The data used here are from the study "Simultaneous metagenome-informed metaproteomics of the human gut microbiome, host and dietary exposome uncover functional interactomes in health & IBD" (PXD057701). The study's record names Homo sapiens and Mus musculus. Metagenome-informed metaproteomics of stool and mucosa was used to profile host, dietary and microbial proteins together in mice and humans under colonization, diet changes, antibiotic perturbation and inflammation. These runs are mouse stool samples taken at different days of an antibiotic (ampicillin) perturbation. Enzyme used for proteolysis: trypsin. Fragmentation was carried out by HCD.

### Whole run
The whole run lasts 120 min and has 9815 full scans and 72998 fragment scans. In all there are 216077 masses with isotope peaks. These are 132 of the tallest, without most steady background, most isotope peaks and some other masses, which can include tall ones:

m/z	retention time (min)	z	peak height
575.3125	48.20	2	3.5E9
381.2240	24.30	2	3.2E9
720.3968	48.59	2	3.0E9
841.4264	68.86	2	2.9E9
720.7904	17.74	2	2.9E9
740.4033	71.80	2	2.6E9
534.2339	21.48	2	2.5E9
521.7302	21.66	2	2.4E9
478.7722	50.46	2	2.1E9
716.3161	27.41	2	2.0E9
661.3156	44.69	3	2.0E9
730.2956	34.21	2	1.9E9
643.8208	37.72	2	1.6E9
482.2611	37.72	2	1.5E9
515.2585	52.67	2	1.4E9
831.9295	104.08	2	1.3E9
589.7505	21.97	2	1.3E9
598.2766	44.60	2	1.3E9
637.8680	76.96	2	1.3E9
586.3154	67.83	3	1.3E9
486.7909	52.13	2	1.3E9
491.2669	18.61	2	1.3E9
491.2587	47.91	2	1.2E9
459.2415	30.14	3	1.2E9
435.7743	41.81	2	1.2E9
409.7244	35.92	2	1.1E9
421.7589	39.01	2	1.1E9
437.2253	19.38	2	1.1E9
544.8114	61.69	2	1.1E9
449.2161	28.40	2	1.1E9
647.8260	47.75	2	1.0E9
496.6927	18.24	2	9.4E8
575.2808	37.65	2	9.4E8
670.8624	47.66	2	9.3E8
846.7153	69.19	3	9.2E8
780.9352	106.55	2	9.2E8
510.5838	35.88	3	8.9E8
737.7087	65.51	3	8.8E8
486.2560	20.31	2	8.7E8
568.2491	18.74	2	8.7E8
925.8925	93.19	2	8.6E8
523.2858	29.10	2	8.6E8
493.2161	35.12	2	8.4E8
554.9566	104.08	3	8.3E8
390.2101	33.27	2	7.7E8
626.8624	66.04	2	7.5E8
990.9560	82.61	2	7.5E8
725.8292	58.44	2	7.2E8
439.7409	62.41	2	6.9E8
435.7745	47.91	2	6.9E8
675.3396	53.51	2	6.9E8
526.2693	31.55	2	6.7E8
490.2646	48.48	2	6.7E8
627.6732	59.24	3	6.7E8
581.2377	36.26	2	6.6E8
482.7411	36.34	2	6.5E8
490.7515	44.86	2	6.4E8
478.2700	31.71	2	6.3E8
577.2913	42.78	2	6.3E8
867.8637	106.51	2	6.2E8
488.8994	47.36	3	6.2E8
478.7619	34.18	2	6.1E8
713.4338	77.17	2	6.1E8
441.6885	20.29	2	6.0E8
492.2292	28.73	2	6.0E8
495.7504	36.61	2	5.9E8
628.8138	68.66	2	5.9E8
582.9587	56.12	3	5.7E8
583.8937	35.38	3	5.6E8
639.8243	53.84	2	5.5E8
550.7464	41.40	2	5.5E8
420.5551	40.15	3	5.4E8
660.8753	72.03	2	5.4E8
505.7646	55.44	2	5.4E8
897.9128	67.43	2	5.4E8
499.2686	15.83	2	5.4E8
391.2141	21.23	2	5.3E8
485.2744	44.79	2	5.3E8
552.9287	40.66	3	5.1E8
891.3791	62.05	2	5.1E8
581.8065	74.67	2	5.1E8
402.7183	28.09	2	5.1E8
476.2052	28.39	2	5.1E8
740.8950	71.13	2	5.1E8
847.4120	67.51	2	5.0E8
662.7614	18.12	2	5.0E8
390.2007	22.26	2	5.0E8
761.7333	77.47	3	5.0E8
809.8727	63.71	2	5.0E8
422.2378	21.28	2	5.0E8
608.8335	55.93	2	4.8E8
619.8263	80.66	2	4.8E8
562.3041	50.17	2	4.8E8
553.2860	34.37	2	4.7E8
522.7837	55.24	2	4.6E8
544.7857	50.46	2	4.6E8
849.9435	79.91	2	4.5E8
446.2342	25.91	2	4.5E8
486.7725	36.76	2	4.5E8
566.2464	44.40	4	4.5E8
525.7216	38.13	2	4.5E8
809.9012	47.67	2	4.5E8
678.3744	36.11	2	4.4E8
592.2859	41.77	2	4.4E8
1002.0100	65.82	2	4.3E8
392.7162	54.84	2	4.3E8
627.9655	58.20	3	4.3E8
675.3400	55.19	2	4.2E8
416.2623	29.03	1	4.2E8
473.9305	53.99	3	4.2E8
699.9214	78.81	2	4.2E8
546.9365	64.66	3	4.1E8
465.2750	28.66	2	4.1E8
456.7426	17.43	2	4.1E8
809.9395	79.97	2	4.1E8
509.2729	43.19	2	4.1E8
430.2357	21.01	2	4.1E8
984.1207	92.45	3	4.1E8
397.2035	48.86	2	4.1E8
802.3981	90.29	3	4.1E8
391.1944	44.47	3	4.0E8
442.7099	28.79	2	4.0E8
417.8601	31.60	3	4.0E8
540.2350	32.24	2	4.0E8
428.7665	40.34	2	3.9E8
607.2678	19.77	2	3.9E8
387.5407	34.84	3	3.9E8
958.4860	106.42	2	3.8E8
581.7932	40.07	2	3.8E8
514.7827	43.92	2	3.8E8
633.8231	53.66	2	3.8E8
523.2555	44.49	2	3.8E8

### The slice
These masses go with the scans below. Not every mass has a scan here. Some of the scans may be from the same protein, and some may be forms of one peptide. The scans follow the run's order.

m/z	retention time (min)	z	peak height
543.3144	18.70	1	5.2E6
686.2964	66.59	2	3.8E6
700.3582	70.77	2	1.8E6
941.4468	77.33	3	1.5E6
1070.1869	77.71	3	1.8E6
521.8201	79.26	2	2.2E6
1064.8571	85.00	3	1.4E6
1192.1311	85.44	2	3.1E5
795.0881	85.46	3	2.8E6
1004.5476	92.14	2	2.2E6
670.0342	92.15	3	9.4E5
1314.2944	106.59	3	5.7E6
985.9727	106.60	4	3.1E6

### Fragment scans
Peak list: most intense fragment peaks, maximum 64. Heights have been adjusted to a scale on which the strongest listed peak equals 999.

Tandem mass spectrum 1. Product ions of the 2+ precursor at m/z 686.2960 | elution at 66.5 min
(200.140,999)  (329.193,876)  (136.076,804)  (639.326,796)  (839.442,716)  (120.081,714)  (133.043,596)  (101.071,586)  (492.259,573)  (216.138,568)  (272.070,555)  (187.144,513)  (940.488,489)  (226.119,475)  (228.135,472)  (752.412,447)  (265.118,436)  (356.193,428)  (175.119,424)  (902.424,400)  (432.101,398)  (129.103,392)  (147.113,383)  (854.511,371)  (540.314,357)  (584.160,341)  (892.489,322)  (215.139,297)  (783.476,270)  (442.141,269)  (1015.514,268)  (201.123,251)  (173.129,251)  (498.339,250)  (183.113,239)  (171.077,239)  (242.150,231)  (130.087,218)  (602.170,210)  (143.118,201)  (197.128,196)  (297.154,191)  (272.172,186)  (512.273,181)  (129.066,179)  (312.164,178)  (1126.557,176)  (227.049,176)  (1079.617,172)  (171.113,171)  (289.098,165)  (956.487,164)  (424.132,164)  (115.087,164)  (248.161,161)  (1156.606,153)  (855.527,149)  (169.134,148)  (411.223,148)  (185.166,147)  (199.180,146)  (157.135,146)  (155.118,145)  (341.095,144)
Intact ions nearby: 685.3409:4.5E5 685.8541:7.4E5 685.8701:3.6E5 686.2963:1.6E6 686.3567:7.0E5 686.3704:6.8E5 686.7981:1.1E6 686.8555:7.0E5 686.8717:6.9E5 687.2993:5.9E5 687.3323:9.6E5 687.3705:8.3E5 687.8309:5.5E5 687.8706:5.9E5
Fragment annotation: 175.12 y(1) | 272.17 y(2) | 329.19 y(3) | 492.26 y(4) | 639.33 y(5) | 752.41 y(6) | 839.44 y(7) | 940.49 y(8) | 272.07 b(2) | 432.10 b(3) | 312.16 y(3)-NH3 | 411.22 y(7)-H2O++ | 602.17 b(5)-H2O | 133.04 a(1) | 120.08 F immonium | 136.08 Y immonium
Peptide: C[+57.0215]Q[-17.0265]C[+57.0215]TSLFYGPR, moderate
Source protein: Mucin 17, cell surface associated (Muc17, E9PWP7, Mus musculus), if the peptide is right

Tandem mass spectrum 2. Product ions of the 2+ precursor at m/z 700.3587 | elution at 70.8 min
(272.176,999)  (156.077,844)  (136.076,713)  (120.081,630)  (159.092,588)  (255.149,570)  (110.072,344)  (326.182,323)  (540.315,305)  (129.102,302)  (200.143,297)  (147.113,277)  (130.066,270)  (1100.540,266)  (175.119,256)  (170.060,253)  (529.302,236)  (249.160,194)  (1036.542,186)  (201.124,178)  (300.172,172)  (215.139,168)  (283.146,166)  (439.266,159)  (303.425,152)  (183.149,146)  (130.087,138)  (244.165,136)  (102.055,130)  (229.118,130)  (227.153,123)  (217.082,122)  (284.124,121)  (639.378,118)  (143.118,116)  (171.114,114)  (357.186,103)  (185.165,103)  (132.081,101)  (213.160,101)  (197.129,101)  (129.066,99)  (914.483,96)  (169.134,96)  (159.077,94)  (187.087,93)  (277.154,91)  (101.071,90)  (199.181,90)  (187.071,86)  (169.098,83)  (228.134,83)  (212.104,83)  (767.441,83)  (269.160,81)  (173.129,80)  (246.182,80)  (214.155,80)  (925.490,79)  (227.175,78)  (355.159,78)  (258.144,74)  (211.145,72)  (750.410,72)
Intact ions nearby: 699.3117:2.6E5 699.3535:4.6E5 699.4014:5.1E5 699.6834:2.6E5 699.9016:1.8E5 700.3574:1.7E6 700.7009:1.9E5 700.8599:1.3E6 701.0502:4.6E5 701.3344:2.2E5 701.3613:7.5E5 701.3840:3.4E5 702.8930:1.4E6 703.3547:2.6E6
Fragment annotation: 156.08 y(1) | 269.16 y(2) | 326.18 y(3) | 439.27 y(4) | 540.32 y(5) | 639.38 y(6) | 767.44 y(7) | 914.48 y(8) | 1100.54 y(10) | 300.17 b(2) | 357.19 b(3) | 750.41 y(7)-NH3 | 1036.54 y(10)-CH4SO | 272.18 a(2) | 101.07 Q immonium | 102.06 E immonium | 110.07 H immonium | 159.09 W immonium
Peptide: WLGEM[+15.9949]QVTLGLH, very strong
Source protein: Calcium-activated chloride channel regulator 1 (Clca1, Q9D7Z6, Mus musculus)

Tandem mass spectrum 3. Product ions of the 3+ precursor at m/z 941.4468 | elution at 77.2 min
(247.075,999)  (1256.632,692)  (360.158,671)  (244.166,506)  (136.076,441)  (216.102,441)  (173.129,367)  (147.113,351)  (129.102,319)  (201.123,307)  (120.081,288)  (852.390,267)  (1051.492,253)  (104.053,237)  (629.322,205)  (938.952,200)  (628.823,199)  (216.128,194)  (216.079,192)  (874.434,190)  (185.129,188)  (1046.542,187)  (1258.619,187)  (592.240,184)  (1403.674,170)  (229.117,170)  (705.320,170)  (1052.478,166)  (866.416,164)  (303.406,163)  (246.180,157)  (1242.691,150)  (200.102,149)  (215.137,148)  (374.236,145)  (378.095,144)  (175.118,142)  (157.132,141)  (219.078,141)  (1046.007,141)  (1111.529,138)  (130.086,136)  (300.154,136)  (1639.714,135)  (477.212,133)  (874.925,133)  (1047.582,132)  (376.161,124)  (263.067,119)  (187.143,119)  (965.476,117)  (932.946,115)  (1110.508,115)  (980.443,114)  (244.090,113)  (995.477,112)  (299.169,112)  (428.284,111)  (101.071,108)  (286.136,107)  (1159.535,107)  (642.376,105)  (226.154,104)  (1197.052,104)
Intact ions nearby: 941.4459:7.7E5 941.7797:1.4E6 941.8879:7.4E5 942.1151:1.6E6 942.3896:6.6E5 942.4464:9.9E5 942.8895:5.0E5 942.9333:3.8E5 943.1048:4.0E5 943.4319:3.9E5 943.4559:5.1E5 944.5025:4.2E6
Fragment annotation: 147.11 y(1) | 246.18 y(2) | 374.24 y(4) | 866.42 y(8) | 965.48 y(9) | 1256.63 y(12) | 628.82 y(12)++ | 1403.67 y(13) | 874.43 y(17)++ | 938.95 y(18)++ | 995.48 y(19)++ | 1046.01 y(20)++ | 247.08 b(2) | 360.16 b(3) | 129.10 y(1)-H2O | 130.09 y(1)-NH3 | 1159.54 y(22)-NH3++ | 219.08 a(2) | 157.13 int LA-CO | 173.13 int SL-CO | 185.13 int LA | 187.14 int TI-CO | 201.12 int SL | 215.14 int TI | 229.12 int DL | 244.09 int AGD | 300.15 int DLA | 104.05 M immonium | 120.08 F immonium | 136.08 Y immonium | 629.32 y(12)++ 13C
Peptide: MDLAGDETIEGSSLFPGHVEAYEGAVK, strong
Source protein: Adenosine deaminase (Ada, P03958, Mus musculus)

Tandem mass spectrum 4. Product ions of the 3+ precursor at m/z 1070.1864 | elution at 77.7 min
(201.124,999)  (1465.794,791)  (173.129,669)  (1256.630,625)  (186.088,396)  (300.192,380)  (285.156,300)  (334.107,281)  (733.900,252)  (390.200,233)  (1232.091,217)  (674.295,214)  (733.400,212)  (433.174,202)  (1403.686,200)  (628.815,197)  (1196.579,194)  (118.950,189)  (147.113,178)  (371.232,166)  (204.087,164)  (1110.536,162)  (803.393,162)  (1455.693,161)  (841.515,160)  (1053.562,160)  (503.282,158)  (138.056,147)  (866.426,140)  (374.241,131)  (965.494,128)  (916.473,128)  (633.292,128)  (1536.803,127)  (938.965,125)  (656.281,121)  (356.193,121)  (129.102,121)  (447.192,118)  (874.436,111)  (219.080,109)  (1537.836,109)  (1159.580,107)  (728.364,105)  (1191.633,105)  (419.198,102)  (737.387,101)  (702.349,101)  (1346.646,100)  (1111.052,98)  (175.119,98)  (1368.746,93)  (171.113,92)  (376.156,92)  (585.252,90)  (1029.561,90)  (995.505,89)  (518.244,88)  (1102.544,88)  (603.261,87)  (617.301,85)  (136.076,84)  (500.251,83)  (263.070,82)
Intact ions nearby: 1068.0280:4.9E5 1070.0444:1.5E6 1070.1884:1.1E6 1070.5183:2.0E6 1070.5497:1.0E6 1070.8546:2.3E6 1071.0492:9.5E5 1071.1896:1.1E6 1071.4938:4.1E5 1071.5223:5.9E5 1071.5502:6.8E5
Against scan 3, this peptide measures about 386.22 Da heavier. Shared peaks include that scan's y(1), y(4), y(8), y(9), y(12), y(12)++, y(13) and y(18)++. Moved by the same mass: scan 3's b(2) to 633.29 (b(6) here).
Fragment annotation: 147.11 y(1) | 374.24 y(4) | 503.28 y(5) | 737.39 y(7) | 866.43 y(8) | 965.49 y(9) | 1102.54 y(10) | 1159.58 y(11) | 1256.63 y(12) | 628.82 y(12)++ | 1403.69 y(13) | 702.35 y(13)++ | 938.97 y(18)++ | 995.51 y(19)++ | 1110.54 y(21)++ | 1196.58 y(23)++ | 1232.09 y(24)++ | 201.12 b(2) | 300.19 b(3) | 371.23 b(4) | 633.29 b(6) | 874.44 b(9) | 129.10 y(1)-H2O | 500.25 b(5)-H2O | 728.36 b(7)-H2O | 173.13 a(2) | 171.11 int VA | 219.08 int AM[+15.9949] | 263.07 int M[+15.9949]D | 334.11 int AM[+15.9949]D | 376.16 int M[+15.9949]DL | 433.17 int VAM[+15.9949]D | 447.19 int AM[+15.9949]DL | 136.08 Y immonium
Peptide: TVVAM[+15.9949]DLAGDETIEGSSLFPGHVEAYEGAVK, very strong
Source protein: Adenosine deaminase (Ada, P03958, Mus musculus)

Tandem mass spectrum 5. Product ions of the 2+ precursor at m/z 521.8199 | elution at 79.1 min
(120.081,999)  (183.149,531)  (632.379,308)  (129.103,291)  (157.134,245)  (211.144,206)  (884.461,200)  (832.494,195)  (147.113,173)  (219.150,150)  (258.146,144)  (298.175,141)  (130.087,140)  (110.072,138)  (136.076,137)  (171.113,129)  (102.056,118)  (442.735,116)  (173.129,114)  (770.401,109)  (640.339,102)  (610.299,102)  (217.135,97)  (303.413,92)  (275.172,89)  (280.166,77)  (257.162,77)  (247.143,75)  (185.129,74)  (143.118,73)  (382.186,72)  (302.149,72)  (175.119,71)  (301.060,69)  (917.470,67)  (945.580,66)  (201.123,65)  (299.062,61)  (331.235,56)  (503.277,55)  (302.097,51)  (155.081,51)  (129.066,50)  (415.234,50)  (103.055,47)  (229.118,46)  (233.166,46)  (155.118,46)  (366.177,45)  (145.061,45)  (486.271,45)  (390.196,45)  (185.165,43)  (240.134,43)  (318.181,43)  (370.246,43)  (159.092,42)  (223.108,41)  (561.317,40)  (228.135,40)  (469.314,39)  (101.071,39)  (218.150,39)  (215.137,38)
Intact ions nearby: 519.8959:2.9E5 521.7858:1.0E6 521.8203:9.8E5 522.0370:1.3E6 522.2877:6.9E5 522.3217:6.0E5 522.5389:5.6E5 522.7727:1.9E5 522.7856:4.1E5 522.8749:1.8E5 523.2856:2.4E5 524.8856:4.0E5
Fragment annotation: 147.11 y(1) | 218.15 y(2) | 331.24 y(3) | 632.38 y(6) | 832.49 y(8) | 945.58 y(9) | 211.14 b(2) | 298.18 b(3) | 129.10 y(1)-H2O | 130.09 y(1)-NH3 | 201.12 y(2)-NH3 | 280.17 b(3)-H2O | 183.15 a(2) | 155.08 int PG | 157.13 int LA-CO | 185.13 int LA | 302.15 int PGF | 318.18 int GFL | 415.23 int LPGF | 486.27 int PGFLA | 120.08 F immonium
Peptide: PLSLPGFLAK, very strong
Source protein: Adenosine deaminase (Ada, P03958, Mus musculus)

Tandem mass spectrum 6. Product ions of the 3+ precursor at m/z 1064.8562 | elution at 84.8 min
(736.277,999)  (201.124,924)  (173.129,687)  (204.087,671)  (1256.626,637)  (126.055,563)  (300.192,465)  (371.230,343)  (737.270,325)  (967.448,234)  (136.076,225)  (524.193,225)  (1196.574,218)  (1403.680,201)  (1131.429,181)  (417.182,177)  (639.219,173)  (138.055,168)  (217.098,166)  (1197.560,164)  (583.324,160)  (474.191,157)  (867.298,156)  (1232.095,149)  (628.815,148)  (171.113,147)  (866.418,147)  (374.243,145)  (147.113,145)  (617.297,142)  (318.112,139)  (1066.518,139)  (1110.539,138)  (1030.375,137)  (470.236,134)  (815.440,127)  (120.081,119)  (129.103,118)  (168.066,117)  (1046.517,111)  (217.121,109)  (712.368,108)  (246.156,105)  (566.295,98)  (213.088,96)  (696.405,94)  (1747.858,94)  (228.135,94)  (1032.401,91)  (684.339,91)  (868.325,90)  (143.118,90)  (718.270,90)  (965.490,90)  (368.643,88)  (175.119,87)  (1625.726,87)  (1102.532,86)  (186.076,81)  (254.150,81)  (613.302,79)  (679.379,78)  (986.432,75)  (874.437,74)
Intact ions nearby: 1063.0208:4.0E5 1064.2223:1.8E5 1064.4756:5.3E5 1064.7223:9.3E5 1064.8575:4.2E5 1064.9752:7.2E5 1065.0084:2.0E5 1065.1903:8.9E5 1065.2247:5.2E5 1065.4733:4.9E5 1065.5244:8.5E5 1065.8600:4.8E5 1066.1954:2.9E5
Against scan 4, the neutral mass is about 15.99 Da lighter. Shared peaks include scan 4's y(9), y(10), y(12), y(12)++, y(13), y(21)++, y(23)++ and y(24)++. Moved by the same mass: that scan's b(6) to 617.30.
Fragment annotation: 147.11 y(1) | 374.24 y(4) | 866.42 y(8) | 965.49 y(9) | 1102.53 y(10) | 1256.63 y(12) | 628.82 y(12)++ | 1403.68 y(13) | 1747.86 y(17) | 874.44 y(17)++ | 1110.54 y(21)++ | 1196.57 y(23)++ | 1232.10 y(24)++ | 201.12 b(2) | 300.19 b(3) | 371.23 b(4) | 617.30 b(6) | 129.10 y(1)-H2O | 712.37 b(7)-H2O | 173.13 a(2) | 143.12 int VA-CO | 171.11 int VA | 228.14 int GAV | 318.11 int AMD | 417.18 int VAMD | 120.08 F immonium | 136.08 Y immonium
Peptide: TVVAMDLAGDETIEGSSLFPGHVEAYEGAVK, very strong
Source protein: Adenosine deaminase (Ada, P03958, Mus musculus)

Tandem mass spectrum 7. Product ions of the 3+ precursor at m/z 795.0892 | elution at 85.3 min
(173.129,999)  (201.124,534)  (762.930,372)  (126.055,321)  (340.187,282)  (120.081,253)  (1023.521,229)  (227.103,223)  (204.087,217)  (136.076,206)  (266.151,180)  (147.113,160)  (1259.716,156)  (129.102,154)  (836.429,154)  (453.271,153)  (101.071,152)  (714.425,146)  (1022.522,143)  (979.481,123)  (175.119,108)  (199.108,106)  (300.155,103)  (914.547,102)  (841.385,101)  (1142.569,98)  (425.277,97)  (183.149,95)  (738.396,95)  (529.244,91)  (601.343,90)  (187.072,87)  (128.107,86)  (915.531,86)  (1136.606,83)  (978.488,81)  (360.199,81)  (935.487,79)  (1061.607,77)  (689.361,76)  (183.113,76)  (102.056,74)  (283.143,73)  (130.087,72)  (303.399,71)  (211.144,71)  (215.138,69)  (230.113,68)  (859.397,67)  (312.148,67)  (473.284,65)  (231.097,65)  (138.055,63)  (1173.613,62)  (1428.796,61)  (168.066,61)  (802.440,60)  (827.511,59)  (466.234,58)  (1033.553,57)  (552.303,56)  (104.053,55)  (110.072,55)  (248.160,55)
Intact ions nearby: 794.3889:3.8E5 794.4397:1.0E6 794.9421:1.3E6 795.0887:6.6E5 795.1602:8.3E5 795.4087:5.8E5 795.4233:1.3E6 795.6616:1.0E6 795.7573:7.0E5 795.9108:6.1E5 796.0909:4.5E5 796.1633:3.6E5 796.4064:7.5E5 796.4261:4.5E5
Fragment annotation: 175.12 y(1) | 360.20 y(3) | 473.28 y(4) | 601.34 y(5) | 714.43 y(6) | 827.51 y(7) | 914.55 y(8) | 1061.61 y(9) | 1259.72 y(11) | 762.93 y(14)++ | 230.11 b(2) | 859.40 b(8) | 841.39 b(8)-H2O | 101.07 a(1) | 266.15 int PPA | 300.16 int TTP | 529.24 int PMTAQ | 104.05 M immonium | 120.08 F immonium
Peptide: QTTPMTAQPPAPTFSLLQIGQR, very strong
Source protein: Calcium-activated chloride channel regulator 1 (Clca1, Q9D7Z6, Mus musculus)
Likely also present: IPELLSVGVVDSMTK (2+), giving 147.11 y(1) | 211.14 b(2) | 248.16 y(2) | 340.19 b(3) | 453.27 b(4) | 466.23 y(4) | 935.49 y(9) | 1022.52 y(10)

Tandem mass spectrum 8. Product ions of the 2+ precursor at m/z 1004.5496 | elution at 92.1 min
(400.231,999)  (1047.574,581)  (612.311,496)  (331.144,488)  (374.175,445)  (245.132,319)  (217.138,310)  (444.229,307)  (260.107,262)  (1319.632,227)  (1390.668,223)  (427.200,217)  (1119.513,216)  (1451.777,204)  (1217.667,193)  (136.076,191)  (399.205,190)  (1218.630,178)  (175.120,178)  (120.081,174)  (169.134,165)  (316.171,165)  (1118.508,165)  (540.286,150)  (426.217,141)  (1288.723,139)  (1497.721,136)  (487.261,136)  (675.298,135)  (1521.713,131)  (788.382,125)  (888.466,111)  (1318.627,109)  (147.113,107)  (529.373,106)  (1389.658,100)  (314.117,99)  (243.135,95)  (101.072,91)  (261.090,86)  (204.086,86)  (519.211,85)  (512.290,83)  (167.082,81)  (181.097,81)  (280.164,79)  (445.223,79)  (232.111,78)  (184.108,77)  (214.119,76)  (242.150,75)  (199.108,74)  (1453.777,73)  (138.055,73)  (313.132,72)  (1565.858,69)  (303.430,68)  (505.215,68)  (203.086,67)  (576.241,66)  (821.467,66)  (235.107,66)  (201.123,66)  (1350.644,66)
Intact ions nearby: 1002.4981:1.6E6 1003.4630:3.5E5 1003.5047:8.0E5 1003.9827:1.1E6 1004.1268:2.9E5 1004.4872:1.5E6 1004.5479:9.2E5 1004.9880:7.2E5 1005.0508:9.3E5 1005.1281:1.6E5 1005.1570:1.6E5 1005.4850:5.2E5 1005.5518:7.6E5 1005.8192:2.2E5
Fragment annotation: 147.11 y(1) | 529.37 y(5) | 1047.57 y(9) | 1288.72 y(12) | 1451.78 y(13) | 260.11 b(2) | 331.14 b(3) | 444.23 b(4) | 313.13 b(3)-H2O | 314.12 b(3)-NH3 | 426.22 b(4)-H2O | 427.20 b(4)-NH3 | 540.29 b(5)-NH3 | 101.07 a(1) | 232.11 a(2) | 242.15 int AGI | 316.17 int MAL | 519.21 int PEYE | 675.30 int PEYEGV | 136.08 Y immonium
Peptide: QMALIYAGIPEYEGVIIK, very strong
Source protein: Mucin 17, cell surface associated (Muc17, E9PWP7, Mus musculus)

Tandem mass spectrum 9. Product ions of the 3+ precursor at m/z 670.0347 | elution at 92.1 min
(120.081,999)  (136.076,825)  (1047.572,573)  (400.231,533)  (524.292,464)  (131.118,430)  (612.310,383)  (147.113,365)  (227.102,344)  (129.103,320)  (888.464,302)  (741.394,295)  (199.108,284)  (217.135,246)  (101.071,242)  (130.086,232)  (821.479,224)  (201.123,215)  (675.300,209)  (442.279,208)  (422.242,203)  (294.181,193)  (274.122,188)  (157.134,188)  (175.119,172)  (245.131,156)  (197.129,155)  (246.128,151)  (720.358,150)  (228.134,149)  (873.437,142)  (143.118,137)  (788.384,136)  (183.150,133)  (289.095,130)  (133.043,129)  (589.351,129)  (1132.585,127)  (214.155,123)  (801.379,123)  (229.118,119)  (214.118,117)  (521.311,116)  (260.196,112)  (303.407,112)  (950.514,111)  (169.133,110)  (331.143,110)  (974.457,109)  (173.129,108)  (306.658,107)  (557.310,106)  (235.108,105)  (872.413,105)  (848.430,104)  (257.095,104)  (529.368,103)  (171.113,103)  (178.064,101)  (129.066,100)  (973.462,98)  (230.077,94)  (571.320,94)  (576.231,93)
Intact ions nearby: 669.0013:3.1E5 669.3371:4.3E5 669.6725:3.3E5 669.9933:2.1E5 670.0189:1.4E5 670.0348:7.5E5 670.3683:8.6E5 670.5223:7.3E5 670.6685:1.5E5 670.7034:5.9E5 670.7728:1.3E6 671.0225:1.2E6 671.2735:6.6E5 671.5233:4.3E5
Same neutral mass as scan 8, in a different charge state and at about the same time. Recurring here: that scan's b(3), y(1), y(5) and y(9).
Fragment annotation: 147.11 y(1) | 260.20 y(2) | 529.37 y(5) | 821.48 y(7) | 950.51 y(8) | 1047.57 y(9) | 524.29 y(9)++ | 331.14 b(3) | 557.31 b(5) | 848.43 b(8) | 129.10 y(1)-H2O | 130.09 y(1)-NH3 | 101.07 a(1) | 576.23 int PEYEG | 675.30 int PEYEGV | 136.08 Y immonium
Peptide: QMALIYAGIPEYEGVIIK, very strong
Source protein: Mucin 17, cell surface associated (Muc17, E9PWP7, Mus musculus)

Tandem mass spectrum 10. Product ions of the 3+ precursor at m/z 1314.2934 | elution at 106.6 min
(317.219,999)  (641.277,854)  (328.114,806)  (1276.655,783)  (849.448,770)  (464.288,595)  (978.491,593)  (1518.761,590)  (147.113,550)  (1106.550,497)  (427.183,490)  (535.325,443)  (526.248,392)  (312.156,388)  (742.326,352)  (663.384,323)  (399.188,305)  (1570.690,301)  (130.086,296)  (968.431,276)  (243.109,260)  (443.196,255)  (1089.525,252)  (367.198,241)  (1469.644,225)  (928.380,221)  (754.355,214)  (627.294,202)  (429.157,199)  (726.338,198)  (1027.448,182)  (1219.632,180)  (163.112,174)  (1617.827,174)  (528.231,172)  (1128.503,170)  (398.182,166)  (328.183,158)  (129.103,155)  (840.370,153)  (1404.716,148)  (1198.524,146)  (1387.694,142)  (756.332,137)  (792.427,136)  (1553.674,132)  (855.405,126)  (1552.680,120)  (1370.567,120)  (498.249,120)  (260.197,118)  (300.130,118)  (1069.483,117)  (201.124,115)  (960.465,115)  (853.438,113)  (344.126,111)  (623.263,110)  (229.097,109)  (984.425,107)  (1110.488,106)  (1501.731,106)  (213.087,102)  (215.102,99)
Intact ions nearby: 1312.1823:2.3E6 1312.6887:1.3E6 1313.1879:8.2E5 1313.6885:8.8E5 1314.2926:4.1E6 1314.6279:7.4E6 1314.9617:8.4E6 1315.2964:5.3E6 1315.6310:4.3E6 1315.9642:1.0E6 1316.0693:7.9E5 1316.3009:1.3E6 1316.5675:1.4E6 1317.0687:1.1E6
Fragment annotation: 147.11 y(1) | 260.20 y(2) | 317.22 y(3) | 464.29 y(4) | 535.33 y(5) | 663.38 y(6) | 792.43 y(7) | 849.45 y(8) | 978.49 y(9) | 1106.55 y(10) | 1219.63 y(11) | 1276.66 y(12) | 1404.72 y(13) | 1518.76 y(14) | 1617.83 y(15) | 215.10 b(2) | 312.16 b(3) | 443.20 b(4) | 840.37 b(7) | 968.43 b(8) | 1069.48 b(9) | 1198.52 b(10) | 1370.57 b(12) | 1469.64 b(13) | 1570.69 b(14) | 129.10 y(1)-H2O | 130.09 y(1)-NH3 | 1089.53 y(10)-NH3 | 1387.69 y(13)-NH3 | 1501.73 y(14)-NH3 | 1552.68 b(14)-H2O | 1553.67 b(14)-NH3 | 201.12 int VT | 213.09 int DP | 243.11 int NQ | 300.13 int NQG | 328.11 int PDD | 344.13 int DPM | 398.18 int PWN | 427.18 int PDDV | 526.25 int PDDVV | 627.29 int PWNQT | 641.28 int PDDVVD | 756.33 int PWNQTE
Peptide: VDPMPWNQTEGDVTPDDVVDLVNQGLQEGEQAFGIK, very strong
Source protein: Adenosine deaminase (Ada, P03958, Mus musculus)

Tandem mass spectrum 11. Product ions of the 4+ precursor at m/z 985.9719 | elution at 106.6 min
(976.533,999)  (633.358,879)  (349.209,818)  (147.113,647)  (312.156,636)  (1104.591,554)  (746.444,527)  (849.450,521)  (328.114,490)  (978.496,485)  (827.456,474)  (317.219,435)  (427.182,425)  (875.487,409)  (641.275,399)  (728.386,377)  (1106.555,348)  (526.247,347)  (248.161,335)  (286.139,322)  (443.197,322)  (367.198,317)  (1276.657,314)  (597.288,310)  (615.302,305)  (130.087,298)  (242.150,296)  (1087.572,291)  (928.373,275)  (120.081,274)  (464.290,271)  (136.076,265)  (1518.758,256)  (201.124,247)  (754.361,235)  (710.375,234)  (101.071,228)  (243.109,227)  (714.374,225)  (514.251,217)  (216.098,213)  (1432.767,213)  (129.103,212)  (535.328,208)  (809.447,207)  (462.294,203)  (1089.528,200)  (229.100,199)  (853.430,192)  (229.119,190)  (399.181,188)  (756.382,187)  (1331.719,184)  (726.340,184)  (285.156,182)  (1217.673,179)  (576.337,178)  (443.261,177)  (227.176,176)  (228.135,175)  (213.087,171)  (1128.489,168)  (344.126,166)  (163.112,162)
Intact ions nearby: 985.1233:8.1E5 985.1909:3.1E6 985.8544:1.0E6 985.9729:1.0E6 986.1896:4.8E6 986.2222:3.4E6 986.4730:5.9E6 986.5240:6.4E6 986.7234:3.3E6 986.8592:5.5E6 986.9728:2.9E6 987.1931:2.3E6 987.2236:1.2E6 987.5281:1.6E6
The same neutral mass as scan 10, in a different charge state and at about the same time. Shared peaks include that scan's y(3), y(4), y(5), y(8), y(9), y(10), y(12) and y(14).
Fragment annotation: 147.11 y(1) | 317.22 y(3) | 464.29 y(4) | 535.33 y(5) | 849.45 y(8) | 978.50 y(9) | 1106.56 y(10) | 1276.66 y(12) | 1518.76 y(14) | 312.16 b(3) | 443.20 b(4) | 726.34 b(6) | 129.10 y(1)-H2O | 130.09 y(1)-NH3 | 1089.53 y(10)-NH3 | 328.11 int PDD | 344.13 int DPM | 427.18 int PDDV | 101.07 Q immonium | 120.08 F immonium
Peptide: VDPMPWNQTEGDVTPDDVVDLVNQGLQEGEQAFGIK, strong
Source protein: Adenosine deaminase (Ada, P03958, Mus musculus)

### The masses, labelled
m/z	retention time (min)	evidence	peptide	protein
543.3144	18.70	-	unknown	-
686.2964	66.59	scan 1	C[+57.0215]Q[-17.0265]C[+57.0215]TSLFYGPR (uncertain)	Muc17, if the peptide is right
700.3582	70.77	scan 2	WLGEM[+15.9949]QVTLGLH	Clca1
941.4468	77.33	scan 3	MDLAGDETIEGSSLFPGHVEAYEGAVK	Ada
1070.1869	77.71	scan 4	TVVAM[+15.9949]DLAGDETIEGSSLFPGHVEAYEGAVK	Ada
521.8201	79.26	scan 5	PLSLPGFLAK	Ada
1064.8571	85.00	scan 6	TVVAMDLAGDETIEGSSLFPGHVEAYEGAVK	Ada
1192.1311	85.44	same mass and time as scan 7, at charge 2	QTTPMTAQPPAPTFSLLQIGQR	Clca1
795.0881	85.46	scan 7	QTTPMTAQPPAPTFSLLQIGQR	Clca1
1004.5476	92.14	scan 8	QMALIYAGIPEYEGVIIK	Muc17
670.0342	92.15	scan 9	QMALIYAGIPEYEGVIIK	Muc17
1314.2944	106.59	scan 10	VDPMPWNQTEGDVTPDDVVDLVNQGLQEGEQAFGIK	Ada
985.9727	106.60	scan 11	VDPMPWNQTEGDVTPDDVVDLVNQGLQEGEQAFGIK	Ada

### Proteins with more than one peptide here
- Scans 2 and 7: 2 peptides of Calcium-activated chloride channel regulator 1 (Clca1, Q9D7Z6, Mus musculus). These scans cover residues 285-306 and 902-913 of its 913 residues.
- Scans 3, 4, 5, 6, 10 and 11: 4 peptides of Adenosine deaminase (Ada, P03958, Mus musculus). These scans cover residues 55-64, 112-147 and 176-206 of its 352 residues.